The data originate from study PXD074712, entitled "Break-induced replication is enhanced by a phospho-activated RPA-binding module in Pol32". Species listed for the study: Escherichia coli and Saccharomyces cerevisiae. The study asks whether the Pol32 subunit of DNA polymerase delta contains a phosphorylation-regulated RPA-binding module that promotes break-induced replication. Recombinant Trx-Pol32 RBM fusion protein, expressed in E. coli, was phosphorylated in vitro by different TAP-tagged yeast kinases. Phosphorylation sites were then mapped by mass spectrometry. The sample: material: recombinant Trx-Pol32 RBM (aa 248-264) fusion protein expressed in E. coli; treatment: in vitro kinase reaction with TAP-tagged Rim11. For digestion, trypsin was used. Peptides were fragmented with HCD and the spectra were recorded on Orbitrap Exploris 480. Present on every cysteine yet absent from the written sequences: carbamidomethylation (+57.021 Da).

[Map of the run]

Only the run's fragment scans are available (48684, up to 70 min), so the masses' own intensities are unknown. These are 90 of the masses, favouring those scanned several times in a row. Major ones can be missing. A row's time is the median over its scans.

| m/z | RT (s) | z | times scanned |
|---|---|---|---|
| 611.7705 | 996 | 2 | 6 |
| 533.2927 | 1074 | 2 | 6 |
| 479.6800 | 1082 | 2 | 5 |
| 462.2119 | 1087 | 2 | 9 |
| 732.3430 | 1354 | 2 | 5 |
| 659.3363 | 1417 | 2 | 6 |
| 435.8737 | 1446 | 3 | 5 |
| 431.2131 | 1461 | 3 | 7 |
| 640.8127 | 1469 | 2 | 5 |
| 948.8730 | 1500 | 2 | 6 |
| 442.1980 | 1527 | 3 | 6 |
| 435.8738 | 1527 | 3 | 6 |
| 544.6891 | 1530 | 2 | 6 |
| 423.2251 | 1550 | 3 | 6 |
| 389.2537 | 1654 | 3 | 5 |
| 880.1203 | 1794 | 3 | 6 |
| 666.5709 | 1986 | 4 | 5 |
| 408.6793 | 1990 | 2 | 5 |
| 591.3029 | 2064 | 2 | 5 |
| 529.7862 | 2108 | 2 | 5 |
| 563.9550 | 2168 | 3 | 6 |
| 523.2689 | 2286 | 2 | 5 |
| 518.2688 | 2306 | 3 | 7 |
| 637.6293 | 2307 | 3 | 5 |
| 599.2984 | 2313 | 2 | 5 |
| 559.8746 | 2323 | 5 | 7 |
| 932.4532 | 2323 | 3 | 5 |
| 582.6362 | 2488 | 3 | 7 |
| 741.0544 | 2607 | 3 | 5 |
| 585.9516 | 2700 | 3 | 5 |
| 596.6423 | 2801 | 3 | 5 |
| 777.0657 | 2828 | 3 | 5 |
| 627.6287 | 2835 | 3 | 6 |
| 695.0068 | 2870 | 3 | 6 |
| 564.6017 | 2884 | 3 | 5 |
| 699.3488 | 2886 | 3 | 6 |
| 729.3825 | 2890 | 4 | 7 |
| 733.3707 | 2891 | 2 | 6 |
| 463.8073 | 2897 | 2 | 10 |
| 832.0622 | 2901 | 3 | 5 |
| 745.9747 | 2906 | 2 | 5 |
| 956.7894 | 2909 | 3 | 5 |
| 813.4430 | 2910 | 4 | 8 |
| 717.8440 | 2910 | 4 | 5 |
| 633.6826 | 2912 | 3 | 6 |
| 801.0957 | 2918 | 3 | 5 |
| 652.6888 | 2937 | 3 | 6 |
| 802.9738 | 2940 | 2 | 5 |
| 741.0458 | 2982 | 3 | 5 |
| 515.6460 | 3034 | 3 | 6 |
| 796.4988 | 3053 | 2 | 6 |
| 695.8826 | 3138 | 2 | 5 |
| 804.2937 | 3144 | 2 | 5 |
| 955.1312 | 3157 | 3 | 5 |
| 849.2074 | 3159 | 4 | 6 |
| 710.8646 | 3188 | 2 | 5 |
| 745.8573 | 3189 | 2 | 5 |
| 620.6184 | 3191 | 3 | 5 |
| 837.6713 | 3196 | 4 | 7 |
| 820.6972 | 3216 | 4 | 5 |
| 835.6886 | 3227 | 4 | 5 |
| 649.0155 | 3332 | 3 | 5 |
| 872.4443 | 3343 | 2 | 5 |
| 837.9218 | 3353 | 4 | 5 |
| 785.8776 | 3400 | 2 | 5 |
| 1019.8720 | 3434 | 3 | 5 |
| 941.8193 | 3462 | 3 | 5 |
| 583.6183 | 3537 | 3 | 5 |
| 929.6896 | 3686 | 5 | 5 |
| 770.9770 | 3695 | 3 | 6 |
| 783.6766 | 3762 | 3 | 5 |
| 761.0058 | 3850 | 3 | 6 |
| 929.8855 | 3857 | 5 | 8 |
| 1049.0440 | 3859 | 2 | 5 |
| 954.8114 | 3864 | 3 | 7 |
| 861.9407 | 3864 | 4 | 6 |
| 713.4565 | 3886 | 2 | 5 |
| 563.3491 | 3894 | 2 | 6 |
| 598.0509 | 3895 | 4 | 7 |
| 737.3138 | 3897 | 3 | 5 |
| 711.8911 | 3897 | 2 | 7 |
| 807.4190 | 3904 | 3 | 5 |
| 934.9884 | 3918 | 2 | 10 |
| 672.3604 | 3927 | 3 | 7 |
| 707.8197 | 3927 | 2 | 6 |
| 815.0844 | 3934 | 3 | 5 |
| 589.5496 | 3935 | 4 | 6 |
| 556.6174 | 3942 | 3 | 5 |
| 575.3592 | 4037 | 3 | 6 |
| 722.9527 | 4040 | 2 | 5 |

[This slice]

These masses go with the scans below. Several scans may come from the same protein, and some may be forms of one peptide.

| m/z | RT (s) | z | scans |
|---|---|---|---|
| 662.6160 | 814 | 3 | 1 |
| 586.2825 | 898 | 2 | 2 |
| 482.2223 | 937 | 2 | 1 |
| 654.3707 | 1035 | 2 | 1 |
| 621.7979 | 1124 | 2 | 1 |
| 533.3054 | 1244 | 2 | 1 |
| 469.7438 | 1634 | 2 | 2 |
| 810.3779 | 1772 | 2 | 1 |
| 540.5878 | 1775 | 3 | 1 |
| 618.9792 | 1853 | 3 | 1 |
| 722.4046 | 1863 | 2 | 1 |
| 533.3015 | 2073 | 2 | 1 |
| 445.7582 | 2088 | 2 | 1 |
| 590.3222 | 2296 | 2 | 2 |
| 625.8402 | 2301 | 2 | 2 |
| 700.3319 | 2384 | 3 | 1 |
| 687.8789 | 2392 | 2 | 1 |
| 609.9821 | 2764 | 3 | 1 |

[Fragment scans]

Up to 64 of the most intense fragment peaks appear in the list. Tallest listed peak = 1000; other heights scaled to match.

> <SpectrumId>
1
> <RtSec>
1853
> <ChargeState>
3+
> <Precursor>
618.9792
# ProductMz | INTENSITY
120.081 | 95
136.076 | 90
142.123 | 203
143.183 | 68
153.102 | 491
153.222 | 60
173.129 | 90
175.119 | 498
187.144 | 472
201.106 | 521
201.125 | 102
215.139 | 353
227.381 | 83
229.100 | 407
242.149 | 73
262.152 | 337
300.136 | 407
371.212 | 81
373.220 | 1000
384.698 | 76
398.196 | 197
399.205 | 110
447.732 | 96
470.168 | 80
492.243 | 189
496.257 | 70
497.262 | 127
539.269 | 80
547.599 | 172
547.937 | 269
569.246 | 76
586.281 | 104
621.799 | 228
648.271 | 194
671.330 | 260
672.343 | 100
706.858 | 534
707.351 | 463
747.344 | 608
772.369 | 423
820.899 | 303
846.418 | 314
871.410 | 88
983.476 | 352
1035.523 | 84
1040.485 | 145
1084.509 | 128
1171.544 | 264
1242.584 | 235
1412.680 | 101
Plausible peptides:
1. ITPMAVASTHVVCDPTR, probability 0.99
Explained peaks: 175.119 y1, 187.144 a2, 201.106 int PM-CO, 215.139 b2, 229.100 int PM, 242.149 int AVA, 300.136 int PMA, 373.220 y3, 399.205 int PMAV, 492.243 y8^2, 496.257 b5-H2O, 547.599 y15^3, 547.937 y15^3 isotope, 586.281 y10^2, 621.799 y11^2, 648.271 y5, 671.330 y12^2, 706.858 y13^2, 747.344 y6, 772.369 y14^2, 820.899 y15^2, 846.418 y7, 871.410 y16^2, 983.476 y8, 1084.509 y9, 1171.544 y10, 1242.584 y11, 1412.680 y13

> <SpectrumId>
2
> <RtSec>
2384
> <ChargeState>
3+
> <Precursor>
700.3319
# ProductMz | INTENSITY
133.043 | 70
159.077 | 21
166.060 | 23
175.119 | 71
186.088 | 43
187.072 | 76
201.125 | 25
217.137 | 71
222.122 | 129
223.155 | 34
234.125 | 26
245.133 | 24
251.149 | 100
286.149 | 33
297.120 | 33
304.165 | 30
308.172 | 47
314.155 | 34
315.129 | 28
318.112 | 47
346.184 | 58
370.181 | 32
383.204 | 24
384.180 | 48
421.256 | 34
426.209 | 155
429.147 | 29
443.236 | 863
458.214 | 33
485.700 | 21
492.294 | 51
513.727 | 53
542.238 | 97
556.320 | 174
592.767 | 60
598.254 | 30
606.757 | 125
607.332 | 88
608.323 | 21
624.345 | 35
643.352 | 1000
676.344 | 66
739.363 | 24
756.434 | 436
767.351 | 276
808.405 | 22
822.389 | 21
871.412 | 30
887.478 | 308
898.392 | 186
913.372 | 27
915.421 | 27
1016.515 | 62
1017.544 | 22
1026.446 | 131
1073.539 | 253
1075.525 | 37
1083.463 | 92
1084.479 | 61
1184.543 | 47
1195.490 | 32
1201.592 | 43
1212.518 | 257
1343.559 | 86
Plausible peptides:
1. IHGLADCMQGEMISLPGNR, probability 0.99
Explained peaks: 133.043 imm. C(cam), 159.077 int AD-CO, 175.119 y1, 186.088 int QG, 187.072 int AD, 201.125 int IS, 217.137 int MI-CO, 222.122 y4^2, 223.155 a2, 245.133 int MI, 251.149 b2, 297.120 int QGE-H2O, 304.165 b6^2, 308.172 b3, 315.129 int QGE, 318.112 int GEM, 346.184 y3, 384.180 b7^2, 421.256 b4, 426.209 y4-NH3, 443.236 y4, 492.294 b5, 513.727 b9^2, 542.238 b10^2, 556.320 y5, 598.254 b11-NH3^2, 606.757 b11^2, 643.352 y6, 756.434 y7, 767.351 b7, 887.478 y8, 898.392 b8, 1016.515 y9, 1026.446 b9, 1073.539 y10, 1083.463 b10, 1195.490 b11-NH3, 1201.592 y11, 1212.518 b11, 1343.559 b12

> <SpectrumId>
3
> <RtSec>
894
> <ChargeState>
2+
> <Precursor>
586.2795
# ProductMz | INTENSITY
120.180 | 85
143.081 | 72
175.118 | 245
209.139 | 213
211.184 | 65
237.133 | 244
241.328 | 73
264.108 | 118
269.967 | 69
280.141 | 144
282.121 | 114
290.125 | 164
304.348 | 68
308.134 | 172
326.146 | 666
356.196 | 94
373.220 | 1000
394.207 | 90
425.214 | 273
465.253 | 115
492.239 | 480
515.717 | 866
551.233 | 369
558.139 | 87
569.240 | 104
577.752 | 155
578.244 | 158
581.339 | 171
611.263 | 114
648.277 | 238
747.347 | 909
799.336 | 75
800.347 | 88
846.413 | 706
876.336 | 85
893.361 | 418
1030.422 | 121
Relative to scan 1, the neutral mass is about 683.37 Da lighter. Recurring here: scan 1's y1, y3, y5, y6, y7 and y8^2.
Plausible peptides:
1. STHVVCDPTR, probability 0.99
Explained peaks: 175.118 y1, 209.139 int HV-CO, 237.133 int HV, 308.134 b3-H2O, 326.146 b3, 356.196 y3-NH3, 373.220 y3, 425.214 b4, 492.239 y8^2, 648.277 y5, 747.347 y6, 799.336 b7, 846.413 y7

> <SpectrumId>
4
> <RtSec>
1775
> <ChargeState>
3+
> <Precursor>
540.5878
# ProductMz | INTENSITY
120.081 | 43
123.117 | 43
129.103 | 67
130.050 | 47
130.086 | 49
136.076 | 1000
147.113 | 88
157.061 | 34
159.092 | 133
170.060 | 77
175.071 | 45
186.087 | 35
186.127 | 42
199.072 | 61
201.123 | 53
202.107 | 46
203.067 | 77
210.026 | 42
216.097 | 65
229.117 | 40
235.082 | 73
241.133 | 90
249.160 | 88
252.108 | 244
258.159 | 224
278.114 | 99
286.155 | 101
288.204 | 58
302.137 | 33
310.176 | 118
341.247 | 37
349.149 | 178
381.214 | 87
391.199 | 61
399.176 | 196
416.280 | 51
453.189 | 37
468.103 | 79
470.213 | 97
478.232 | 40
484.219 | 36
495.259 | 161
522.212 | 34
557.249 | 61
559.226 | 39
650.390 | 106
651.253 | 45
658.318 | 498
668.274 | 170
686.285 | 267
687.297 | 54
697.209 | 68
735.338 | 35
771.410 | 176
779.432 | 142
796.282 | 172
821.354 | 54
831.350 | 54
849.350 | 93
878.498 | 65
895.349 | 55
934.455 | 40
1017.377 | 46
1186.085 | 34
Plausible peptides:
1. NHFASEYIYNAYK, probability 0.99
Explained peaks: 120.081 imm. F, 129.103 y1-H2O, 130.086 y1-NH3, 136.076 imm. Y, 147.113 y1, 186.087 int NA, 235.082 b2-NH3, 252.108 b2, 278.114 int YN, 310.176 y2, 349.149 int YNA, 381.214 y3, 391.199 int IYN, 399.176 b3, 453.189 b4-NH3, 470.213 b4, 478.232 y4-NH3, 495.259 y4, 557.249 b5, 658.318 y5, 668.274 b6-H2O, 686.285 b6, 771.410 y6, 821.354 a7, 831.350 b7-H2O, 849.350 b7, 934.455 y7

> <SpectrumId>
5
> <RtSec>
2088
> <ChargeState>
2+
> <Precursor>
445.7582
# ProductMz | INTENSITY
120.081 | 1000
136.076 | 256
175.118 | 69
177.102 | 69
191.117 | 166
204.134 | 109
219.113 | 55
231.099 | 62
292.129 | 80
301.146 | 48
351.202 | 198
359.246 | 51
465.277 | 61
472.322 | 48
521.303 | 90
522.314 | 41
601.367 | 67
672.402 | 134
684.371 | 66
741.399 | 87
Plausible peptides:
1. AFAELLAR, probability 0.99
Explained peaks: 120.081 imm. F, 175.118 y1, 191.117 a2, 219.113 b2, 359.246 y3, 472.322 y4, 601.367 y5, 672.402 y6

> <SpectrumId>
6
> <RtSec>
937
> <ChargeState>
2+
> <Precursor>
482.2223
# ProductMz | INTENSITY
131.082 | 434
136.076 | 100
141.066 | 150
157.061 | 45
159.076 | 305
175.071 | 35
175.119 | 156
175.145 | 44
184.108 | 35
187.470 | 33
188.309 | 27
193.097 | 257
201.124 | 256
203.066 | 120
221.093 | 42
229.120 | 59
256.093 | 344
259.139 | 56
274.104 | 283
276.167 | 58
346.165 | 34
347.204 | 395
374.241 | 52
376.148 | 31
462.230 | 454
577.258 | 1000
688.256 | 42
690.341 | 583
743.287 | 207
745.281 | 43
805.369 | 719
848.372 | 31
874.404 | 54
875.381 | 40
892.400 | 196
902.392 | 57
Plausible peptides:
1. ASDLDDATR, probability 0.99
Explained peaks: 131.082 a2, 141.066 b2-H2O, 159.076 b2, 175.071 int SD-CO, 175.119 y1, 201.124 int DL-CO, 203.066 int SD, 229.120 int DL, 256.093 b3-H2O, 259.139 y2-NH3, 274.104 b3, 276.167 y2, 347.204 y3, 462.230 y4, 577.258 y5, 690.341 y6, 805.369 y7, 875.381 y8-NH3, 892.400 y8

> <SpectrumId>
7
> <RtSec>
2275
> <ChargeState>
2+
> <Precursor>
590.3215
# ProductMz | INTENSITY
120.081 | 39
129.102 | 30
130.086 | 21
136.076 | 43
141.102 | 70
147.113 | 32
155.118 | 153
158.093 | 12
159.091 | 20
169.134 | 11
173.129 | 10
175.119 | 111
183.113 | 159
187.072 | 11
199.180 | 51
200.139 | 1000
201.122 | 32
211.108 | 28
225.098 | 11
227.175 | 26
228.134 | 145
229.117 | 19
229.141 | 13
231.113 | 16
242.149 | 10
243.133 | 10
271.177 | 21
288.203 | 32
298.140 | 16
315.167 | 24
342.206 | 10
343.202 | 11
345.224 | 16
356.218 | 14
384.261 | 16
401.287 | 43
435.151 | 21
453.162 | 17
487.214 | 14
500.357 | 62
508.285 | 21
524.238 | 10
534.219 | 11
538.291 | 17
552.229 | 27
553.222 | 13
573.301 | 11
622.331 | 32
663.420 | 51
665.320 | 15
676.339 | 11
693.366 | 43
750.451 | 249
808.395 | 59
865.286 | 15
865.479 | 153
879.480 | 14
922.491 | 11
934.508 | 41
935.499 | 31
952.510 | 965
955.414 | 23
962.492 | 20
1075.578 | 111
Plausible peptides:
1. NISDSYVLLR, probability 0.99
Explained peaks: 136.076 imm. Y, 158.093 y1-NH3, 173.129 int IS-CO, 175.119 y1, 183.113 int IS-H2O, 199.180 int LL-CO, 200.139 a2, 201.122 int IS, 211.108 b2-NH3, 227.175 int LL, 228.134 b2, 271.177 y2-NH3, 288.203 y2, 298.140 b3-NH3, 315.167 b3, 384.261 y3-NH3, 401.287 y3, 453.162 int SDSY, 500.357 y4, 663.420 y5, 750.451 y6, 865.479 y7, 934.508 y8-H2O, 952.510 y8

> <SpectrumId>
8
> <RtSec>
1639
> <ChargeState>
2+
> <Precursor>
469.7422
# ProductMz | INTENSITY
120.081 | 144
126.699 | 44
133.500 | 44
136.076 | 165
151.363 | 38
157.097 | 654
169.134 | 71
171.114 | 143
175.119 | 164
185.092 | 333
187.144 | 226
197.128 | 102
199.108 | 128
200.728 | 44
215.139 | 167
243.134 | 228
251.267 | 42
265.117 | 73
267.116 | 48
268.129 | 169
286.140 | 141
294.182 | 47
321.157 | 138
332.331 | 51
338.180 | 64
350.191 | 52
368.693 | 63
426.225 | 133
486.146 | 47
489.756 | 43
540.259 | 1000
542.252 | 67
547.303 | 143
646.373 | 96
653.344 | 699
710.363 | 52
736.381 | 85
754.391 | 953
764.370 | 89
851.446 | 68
Plausible peptides:
1. SPTLAMYR, probability 0.99
Explained peaks: 136.076 imm. Y, 157.097 a2, 171.114 int PT-CO, 175.119 y1, 185.092 b2, 187.144 int TL-CO, 197.128 int TL-H2O, 199.108 int PT, 215.139 int TL, 268.129 b3-H2O, 286.140 b3, 321.157 y2-NH3, 338.180 y2, 368.693 y6-H2O^2, 426.225 y7^2, 540.259 y4, 653.344 y5, 736.381 y6-H2O, 754.391 y6, 764.370 b7, 851.446 y7

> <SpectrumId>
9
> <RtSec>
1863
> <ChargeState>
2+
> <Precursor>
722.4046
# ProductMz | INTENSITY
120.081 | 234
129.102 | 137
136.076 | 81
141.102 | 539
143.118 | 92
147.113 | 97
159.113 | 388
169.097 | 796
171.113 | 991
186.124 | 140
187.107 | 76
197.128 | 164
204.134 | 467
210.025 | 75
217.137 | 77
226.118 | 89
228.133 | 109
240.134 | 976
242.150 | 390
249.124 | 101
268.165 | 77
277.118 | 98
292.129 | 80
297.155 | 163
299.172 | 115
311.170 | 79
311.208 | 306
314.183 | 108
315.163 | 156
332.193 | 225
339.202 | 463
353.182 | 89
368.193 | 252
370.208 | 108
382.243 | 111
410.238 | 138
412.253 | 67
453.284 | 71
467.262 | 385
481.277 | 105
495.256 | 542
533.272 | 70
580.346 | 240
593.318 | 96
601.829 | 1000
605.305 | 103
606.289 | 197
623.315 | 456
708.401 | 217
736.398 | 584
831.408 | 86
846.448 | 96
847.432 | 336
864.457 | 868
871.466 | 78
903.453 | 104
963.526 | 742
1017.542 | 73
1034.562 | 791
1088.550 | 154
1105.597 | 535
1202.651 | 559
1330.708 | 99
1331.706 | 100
Plausible peptides:
1. IGAPAAVQIQYQGK, probability 0.99
Explained peaks: 129.102 y1-H2O, 136.076 imm. Y, 141.102 int AP-CO, 143.118 a2, 147.113 y1, 169.097 int AP, 171.113 b2, 186.124 y2-H2O, 187.107 y2-NH3, 204.134 y2, 226.118 int GAP, 228.133 int VQ, 240.134 int APA, 242.150 b3, 292.129 int QY, 297.155 int GAPA, 299.172 int AVQ, 311.170 int APAA, 311.208 a4, 314.183 y3-H2O, 315.163 y3-NH3, 332.193 y3, 339.202 b4, 370.208 int QIQ, 382.243 a5, 410.238 b5, 412.253 int AVQI, 453.284 a6, 467.262 int PAAVQ, 481.277 b6, 495.256 y4, 533.272 int QIQY, 580.346 b7, 593.318 y11-NH3^2, 601.829 y11^2, 606.289 y5-NH3, 623.315 y5, 708.401 b8, 736.398 y6, 847.432 y7-NH3, 864.457 y7, 963.526 y8, 1017.542 y9-NH3, 1034.562 y9, 1105.597 y10, 1202.651 y11, 1330.708 y13, 1331.706 y13 isotope

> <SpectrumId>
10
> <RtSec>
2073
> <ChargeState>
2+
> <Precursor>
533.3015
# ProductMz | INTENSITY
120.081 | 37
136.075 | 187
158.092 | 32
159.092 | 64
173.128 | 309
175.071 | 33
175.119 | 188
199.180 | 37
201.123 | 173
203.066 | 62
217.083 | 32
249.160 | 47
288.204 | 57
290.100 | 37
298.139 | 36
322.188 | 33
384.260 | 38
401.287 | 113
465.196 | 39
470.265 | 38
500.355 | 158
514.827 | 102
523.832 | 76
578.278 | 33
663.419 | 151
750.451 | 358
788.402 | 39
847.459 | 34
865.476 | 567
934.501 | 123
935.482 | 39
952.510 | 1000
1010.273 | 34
Compared with scan 7, this peptide measures about 114.04 Da lighter. Recurring here: that scan's y1, y2, y3, y4, y5, y6, y7 and y8. Shifted by that mass: that scan's b3 to 201.123 (b2 here).
Plausible peptides:
1. ISDSYVLLR, probability 0.99
Explained peaks: 136.075 imm. Y, 158.092 y1-NH3, 173.128 a2, 175.071 int SD-CO, 175.119 y1, 201.123 b2, 203.066 int SD, 288.204 y2, 290.100 int SDS, 298.139 b3-H2O, 384.260 y3-NH3, 401.287 y3, 465.196 int DSYV, 500.355 y4, 663.419 y5, 750.451 y6, 865.476 y7, 934.501 y8-H2O, 935.482 y8-NH3, 952.510 y8

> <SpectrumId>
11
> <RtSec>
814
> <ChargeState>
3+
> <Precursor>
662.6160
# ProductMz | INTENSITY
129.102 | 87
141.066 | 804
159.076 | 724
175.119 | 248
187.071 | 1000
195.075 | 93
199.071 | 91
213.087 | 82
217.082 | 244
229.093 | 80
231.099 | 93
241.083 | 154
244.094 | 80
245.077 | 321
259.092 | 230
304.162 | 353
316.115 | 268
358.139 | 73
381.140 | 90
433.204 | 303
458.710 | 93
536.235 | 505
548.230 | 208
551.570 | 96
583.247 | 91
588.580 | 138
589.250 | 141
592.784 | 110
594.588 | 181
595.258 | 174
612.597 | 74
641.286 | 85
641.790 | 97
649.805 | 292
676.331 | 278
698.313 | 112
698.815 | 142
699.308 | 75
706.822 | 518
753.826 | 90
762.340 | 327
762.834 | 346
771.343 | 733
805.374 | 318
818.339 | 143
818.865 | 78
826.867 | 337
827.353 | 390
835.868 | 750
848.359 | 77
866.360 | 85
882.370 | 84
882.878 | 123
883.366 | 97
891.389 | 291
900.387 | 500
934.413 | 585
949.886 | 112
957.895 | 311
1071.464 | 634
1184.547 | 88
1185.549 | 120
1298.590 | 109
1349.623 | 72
Plausible peptides:
1. ADEEENNLHEEKDEER, probability 0.99
Explained peaks: 159.076 a2, 175.119 y1, 187.071 b2, 217.082 int DE-CO, 229.093 int NN, 231.099 int EE-CO, 241.083 int EE-H2O, 244.094 int EN, 245.077 int DE, 259.092 int EE, 304.162 y2, 316.115 b3, 433.204 y3, 458.710 y7-H2O^2, 536.235 y8^2, 548.230 y4, 592.784 y9^2, 641.286 y10-NH3^2, 641.790 y10-NH3^2 isotope, 649.805 y10^2, 676.331 y5, 698.313 y11-NH3^2, 698.815 y11-NH3^2 isotope, 706.822 y11^2, 762.340 y12-H2O^2, 762.834 y12-NH3^2, 771.343 y12^2, 805.374 y6, 826.867 y13-H2O^2, 827.353 y13-NH3^2, 835.868 y13^2, 891.389 y14-H2O^2, 900.387 y14^2, 934.413 y7, 957.895 y15^2, 1071.464 y8, 1184.547 y9, 1185.549 y9 isotope, 1298.590 y10

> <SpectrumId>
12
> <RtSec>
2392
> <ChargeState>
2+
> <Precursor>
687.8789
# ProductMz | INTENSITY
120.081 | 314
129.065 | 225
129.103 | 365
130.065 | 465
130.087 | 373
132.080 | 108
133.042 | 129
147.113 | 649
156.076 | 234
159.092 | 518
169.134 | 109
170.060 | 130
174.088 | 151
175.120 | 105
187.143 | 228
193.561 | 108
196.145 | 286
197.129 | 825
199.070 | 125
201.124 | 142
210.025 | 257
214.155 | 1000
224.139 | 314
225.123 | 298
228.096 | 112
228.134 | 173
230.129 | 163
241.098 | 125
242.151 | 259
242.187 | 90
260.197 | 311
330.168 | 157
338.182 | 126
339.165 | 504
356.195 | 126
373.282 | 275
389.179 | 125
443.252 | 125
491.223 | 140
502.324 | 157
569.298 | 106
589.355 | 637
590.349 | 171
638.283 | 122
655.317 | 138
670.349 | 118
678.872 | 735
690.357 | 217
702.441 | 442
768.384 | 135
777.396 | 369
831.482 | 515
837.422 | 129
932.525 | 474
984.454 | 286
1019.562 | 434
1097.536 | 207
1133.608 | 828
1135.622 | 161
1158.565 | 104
Plausible peptides:
1. QLNSTEISELIK, probability 0.99
Explained peaks: 129.103 y1-H2O, 130.087 y1-NH3, 147.113 y1, 201.124 int IS, 214.155 a2, 224.139 b2-H2O, 225.123 b2-NH3, 228.134 int LN, 242.151 b2, 242.187 y2-H2O, 260.197 y2, 330.168 int EIS, 338.182 b3-H2O, 339.165 b3-NH3, 356.195 b3, 373.282 y3, 443.252 int ISEL, 502.324 y4, 589.355 y5, 678.872 precursor-H2O^2, 702.441 y6, 768.384 b7-H2O, 831.482 y7, 932.525 y8, 1019.562 y9, 1133.608 y10

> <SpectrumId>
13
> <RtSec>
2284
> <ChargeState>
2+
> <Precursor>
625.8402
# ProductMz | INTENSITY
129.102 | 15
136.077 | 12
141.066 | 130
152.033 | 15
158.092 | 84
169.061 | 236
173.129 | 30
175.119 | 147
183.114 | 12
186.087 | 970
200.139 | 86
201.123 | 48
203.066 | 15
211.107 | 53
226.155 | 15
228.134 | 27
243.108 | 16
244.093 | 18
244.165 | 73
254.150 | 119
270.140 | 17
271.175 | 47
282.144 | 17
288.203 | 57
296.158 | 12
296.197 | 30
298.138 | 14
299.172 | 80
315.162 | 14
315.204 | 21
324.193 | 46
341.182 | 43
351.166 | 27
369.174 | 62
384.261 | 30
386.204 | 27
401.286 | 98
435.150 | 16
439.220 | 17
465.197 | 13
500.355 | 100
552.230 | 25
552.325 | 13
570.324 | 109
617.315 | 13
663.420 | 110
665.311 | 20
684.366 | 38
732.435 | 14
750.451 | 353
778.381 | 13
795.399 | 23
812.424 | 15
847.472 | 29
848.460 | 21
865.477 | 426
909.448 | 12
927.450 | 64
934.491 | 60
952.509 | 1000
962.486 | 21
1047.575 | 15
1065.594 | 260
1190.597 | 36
Compared with scan 7, the neutral mass is about 71.04 Da heavier. The peaks in common include scan 7's y1, y2, y3, y4, y5, y6, y7 and y8. Shifted by that mass: that scan's b2 to 299.172 (b3 here), b3 to 386.204 (b4 here).
Plausible peptides:
1. ANISDSYVLLR, probability 0.99
Explained peaks: 136.077 imm. Y, 158.092 a2, 169.061 b2-NH3, 173.129 int IS-CO, 175.119 y1, 183.114 int IS-H2O, 186.087 b2, 200.139 int NI-CO, 201.123 int IS, 203.066 int SD, 228.134 int NI, 271.175 a3, 282.144 b3-NH3, 288.203 y2, 299.172 b3, 369.174 b4-NH3, 384.261 y3-NH3, 386.204 b4, 401.286 y3, 465.197 int DSYV, 500.355 y4, 663.420 y5, 732.435 y6-H2O, 750.451 y6, 847.472 y7-H2O, 865.477 y7, 934.491 y8-H2O, 952.509 y8, 1047.575 y9-H2O, 1065.594 y9

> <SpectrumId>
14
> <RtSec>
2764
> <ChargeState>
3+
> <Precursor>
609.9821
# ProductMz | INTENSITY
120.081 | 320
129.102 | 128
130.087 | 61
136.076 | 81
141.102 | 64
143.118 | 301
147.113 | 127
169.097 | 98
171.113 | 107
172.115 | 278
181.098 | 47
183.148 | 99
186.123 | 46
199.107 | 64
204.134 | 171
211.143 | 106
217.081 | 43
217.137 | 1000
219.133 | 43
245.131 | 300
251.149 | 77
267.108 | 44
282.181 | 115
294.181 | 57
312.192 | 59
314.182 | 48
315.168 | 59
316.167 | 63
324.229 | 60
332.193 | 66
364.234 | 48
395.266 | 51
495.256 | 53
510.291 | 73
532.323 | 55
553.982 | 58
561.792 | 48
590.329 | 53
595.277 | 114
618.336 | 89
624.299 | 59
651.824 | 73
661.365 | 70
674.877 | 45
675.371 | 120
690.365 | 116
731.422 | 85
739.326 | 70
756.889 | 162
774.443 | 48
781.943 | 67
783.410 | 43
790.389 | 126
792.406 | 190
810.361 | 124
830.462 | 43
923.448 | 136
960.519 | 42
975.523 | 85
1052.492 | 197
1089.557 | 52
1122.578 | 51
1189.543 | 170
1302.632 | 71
Plausible peptides:
1. MIAPILHEIADEYQGK, probability 0.75
Explained peaks: 129.102 y1-H2O, 130.087 y1-NH3, 136.076 imm. Y, 141.102 int AP-CO, 147.113 y1, 169.097 int AP, 183.148 int PI-CO, 186.123 y2-H2O, 204.134 y2, 211.143 int PI, 217.137 a2, 245.131 b2, 251.149 int LH, 267.108 int HE, 282.181 int IAP, 314.182 y3-H2O, 315.168 y3-NH3, 316.167 b3, 324.229 int PIL, 332.193 y3, 364.234 int ILH, 395.266 int IAPI, 495.256 y4, 590.329 int PILHE, 595.277 y10^2, 624.299 y5, 651.824 y11^2, 739.326 y6, 756.889 y13^2, 783.410 y14-H2O^2, 792.406 y14^2, 810.361 y7, 923.448 y8, 1052.492 y9, 1189.543 y10, 1302.632 y11

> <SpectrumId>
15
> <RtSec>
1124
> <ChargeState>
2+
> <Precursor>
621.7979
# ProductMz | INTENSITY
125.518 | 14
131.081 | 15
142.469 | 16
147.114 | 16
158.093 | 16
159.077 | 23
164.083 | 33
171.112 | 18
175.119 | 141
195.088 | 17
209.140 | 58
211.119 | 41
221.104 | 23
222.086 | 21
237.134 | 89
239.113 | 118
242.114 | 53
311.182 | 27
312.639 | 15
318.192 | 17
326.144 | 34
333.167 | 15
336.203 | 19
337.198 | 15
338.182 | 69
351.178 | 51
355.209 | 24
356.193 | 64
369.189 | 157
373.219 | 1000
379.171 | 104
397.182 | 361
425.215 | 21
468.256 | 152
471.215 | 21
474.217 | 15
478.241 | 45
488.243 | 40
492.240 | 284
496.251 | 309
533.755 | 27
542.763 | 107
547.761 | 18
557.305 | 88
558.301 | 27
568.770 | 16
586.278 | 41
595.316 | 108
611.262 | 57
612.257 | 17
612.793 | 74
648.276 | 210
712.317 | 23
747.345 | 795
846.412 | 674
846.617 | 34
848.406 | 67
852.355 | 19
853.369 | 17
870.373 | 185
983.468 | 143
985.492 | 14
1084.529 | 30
Compared with scan 3, the neutral mass is about 71.04 Da heavier. The peaks in common include scan 3's y1, y3, y5, y6, y7 and y8^2. Shifted by that mass: scan 3's b3 to 397.182 (b4 here), b4 to 496.251 (b5 here), b7 to 870.373 (b8 here).
Plausible peptides:
1. ASTHVVCDPTR, probability 0.99
Explained peaks: 131.081 a2, 158.093 y1-NH3, 159.077 b2, 175.119 y1, 209.140 int HV-CO, 211.119 int TH-CO, 221.104 int TH-H2O, 237.134 int HV, 239.113 int TH, 242.114 b3-H2O, 326.144 int STH, 336.203 int HVV, 338.182 int THV, 355.209 y3-H2O, 356.193 y3-NH3, 369.189 a4, 373.219 y3, 379.171 b4-H2O, 397.182 b4, 425.215 int STHV, 468.256 a5, 471.215 y4-NH3, 478.241 b5-H2O, 488.243 y4, 492.240 y8^2, 496.251 b5, 533.755 y9-H2O^2, 542.763 y9^2, 586.278 y10^2, 595.316 b6, 612.793 precursor-H2O^2, 648.276 y5, 747.345 y6, 846.412 y7, 870.373 b8, 983.468 y8, 1084.529 y9

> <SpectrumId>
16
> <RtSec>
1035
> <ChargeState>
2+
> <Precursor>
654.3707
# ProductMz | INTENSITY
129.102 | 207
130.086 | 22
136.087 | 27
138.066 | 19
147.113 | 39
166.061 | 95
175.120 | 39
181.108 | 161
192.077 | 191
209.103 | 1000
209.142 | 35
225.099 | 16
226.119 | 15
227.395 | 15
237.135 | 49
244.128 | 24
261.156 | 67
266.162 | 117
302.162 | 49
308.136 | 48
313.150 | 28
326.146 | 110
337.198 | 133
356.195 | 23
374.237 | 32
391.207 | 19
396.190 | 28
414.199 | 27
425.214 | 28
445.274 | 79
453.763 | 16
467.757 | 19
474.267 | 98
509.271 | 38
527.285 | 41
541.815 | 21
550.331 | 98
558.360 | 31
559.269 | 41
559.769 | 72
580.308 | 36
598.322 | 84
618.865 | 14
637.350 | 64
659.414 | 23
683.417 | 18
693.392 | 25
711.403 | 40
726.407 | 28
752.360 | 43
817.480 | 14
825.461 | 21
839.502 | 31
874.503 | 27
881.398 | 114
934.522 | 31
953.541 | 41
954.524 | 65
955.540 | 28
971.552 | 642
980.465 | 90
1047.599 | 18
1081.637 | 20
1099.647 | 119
Plausible peptides:
1. AHKPGSATIALNK, probability 0.90
Explained peaks: 129.102 y1-H2O, 130.086 y1-NH3, 147.113 y1, 181.108 a2, 209.103 b2, 244.128 y2-NH3, 261.156 y2, 266.162 int HK, 313.150 int PGSA, 337.198 b3, 374.237 y3, 414.199 int PGSAT, 445.274 y4, 467.757 b10^2, 527.285 int PGSATI, 541.815 y11-NH3^2, 550.331 y11^2, 558.360 y5, 618.865 y12^2, 659.414 y6, 817.480 y8, 874.503 y9, 934.522 b10, 953.541 y10-H2O, 954.524 y10-NH3, 971.552 y10, 1047.599 b11, 1081.637 y11-H2O, 1099.647 y11

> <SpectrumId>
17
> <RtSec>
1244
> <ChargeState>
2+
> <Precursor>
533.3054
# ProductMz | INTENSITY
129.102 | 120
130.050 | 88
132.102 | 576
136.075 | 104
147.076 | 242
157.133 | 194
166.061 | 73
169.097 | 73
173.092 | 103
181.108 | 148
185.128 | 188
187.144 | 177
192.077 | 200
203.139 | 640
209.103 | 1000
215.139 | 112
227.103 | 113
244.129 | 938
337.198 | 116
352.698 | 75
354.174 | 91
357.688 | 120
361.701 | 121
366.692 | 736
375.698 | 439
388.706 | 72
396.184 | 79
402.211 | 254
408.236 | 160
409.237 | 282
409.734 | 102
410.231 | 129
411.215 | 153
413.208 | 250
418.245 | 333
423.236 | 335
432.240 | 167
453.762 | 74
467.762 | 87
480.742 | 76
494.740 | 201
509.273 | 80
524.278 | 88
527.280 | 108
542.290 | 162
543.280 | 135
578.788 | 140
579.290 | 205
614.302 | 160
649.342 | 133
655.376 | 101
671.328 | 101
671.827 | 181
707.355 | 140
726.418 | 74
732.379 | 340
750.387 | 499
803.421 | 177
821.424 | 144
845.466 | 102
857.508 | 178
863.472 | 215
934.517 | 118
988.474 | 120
Against scan 16, the neutral mass is about 242.13 Da lighter. Shared peaks include scan 16's b2, b3, b10 and b10^2. Moved by the same mass: scan 16's y3 to 132.102 (y1 here), y4 to 203.139 (y2 here), y11 to 857.508 (y9 here).
Plausible peptides:
1. AHKPGSATIAL, probability 0.99
Explained peaks: 132.102 y1, 173.092 int AT, 181.108 a2, 185.128 y2-H2O, 187.144 int TI-CO, 203.139 y2, 209.103 b2, 215.139 int TI, 337.198 b3, 366.692 b8-H2O^2, 375.698 b8^2, 423.236 b9-H2O^2, 432.240 b9^2, 467.762 b10^2, 527.280 int PGSATI, 649.342 b7, 732.379 b8-H2O, 750.387 b8, 845.466 b9-H2O, 857.508 y9, 863.472 b9, 934.517 b10

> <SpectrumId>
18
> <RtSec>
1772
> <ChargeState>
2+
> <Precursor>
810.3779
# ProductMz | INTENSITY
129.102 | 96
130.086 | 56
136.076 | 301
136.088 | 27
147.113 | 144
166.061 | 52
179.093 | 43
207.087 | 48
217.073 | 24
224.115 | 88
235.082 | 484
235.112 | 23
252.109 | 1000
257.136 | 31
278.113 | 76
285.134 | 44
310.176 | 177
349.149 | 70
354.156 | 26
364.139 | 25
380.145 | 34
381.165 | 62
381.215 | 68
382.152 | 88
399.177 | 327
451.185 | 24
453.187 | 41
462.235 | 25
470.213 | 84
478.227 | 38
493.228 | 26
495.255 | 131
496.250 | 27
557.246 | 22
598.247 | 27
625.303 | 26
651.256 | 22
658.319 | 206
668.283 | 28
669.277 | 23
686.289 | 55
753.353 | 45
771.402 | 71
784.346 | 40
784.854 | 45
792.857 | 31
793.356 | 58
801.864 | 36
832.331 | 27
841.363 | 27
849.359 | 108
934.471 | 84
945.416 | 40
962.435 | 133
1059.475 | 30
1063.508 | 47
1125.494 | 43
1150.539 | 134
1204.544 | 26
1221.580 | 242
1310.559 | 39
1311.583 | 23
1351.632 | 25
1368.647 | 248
Same neutral mass as scan 4, at another charge and at about the same time. The peaks in common include that scan's b7, y1, y2, y3, y4, y5, y6 and y7.
Plausible peptides:
1. NHFASEYIYNAYK, probability 0.99
Explained peaks: 129.102 y1-H2O, 130.086 y1-NH3, 136.076 imm. Y, 147.113 y1, 224.115 a2, 235.082 b2-NH3, 252.109 b2, 278.113 int YN, 285.134 int HF, 310.176 y2, 349.149 int YNA, 380.145 int SEY, 381.165 b3-H2O, 381.215 y3, 382.152 b3-NH3, 399.177 b3, 451.185 int ASEY, 453.187 b4-NH3, 462.235 int IYNA, 470.213 b4, 478.227 y4-NH3, 493.228 int SEYI, 495.255 y4, 557.246 b5, 658.319 y5, 668.283 b6-H2O, 686.289 b6, 753.353 y12^2, 771.402 y6, 801.864 precursor-NH3^2, 832.331 b7-NH3, 849.359 b7, 934.471 y7, 945.416 b8-NH3, 962.435 b8, 1063.508 y8, 1125.494 b9, 1150.539 y9, 1204.544 y10-NH3, 1221.580 y10, 1368.647 y11

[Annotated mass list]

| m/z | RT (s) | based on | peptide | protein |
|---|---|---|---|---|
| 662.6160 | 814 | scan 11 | ADEEENNLHEEKDEER | fdoH |
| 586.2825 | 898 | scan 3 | STHVVCDPTR | smpB |
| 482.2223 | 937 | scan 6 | ASDLDDATR | atpA |
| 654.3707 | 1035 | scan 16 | AHKPGSATIALNK | smpB |
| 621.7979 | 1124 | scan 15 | ASTHVVCDPTR | smpB |
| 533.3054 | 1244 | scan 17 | AHKPGSATIAL | smpB |
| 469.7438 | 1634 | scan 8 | SPTLAMYR | adhE |
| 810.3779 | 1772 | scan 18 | NHFASEYIYNAYK | adhE |
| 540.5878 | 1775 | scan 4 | NHFASEYIYNAYK | adhE |
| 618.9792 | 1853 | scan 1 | ITPMAVASTHVVCDPTR | smpB |
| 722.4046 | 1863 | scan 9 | IGAPAAVQIQYQGK | rodZ |
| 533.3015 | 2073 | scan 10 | ISDSYVLLR | smpB |
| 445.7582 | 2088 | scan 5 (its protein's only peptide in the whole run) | AFAELLAR | cusR (rests on one peptide) |
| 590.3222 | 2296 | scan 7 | NISDSYVLLR | smpB |
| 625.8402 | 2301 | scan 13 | ANISDSYVLLR | smpB |
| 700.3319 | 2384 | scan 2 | IHGLADCMQGEMISLPGNR | atpA |
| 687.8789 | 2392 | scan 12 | QLNSTEISELIK | atpA |
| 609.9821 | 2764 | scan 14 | MIAPILHEIADEYQGK (uncertain) | - |

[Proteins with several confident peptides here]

- Scans 1, 3, 7, 10, 13, 15, 16 and 17: 8 peptides of SsrA-binding protein (smpB, P0A834). These scans cover residues 6-18, 49-59 and 70-86 of its 160 residues.
- Scans 2, 6 and 12: 3 peptides of ATP synthase subunit alpha (atpA, P0ABB2). These scans cover residues 2-13, 41-59 and 410-418 of its 513 residues.
- Scans 4, 8 and 18: 2 peptides of Bifunctional aldehyde-alcohol dehydrogenase AdhE (adhE, P0A9Q8). These scans cover residues 69-81 and 338-345 of its 891 residues.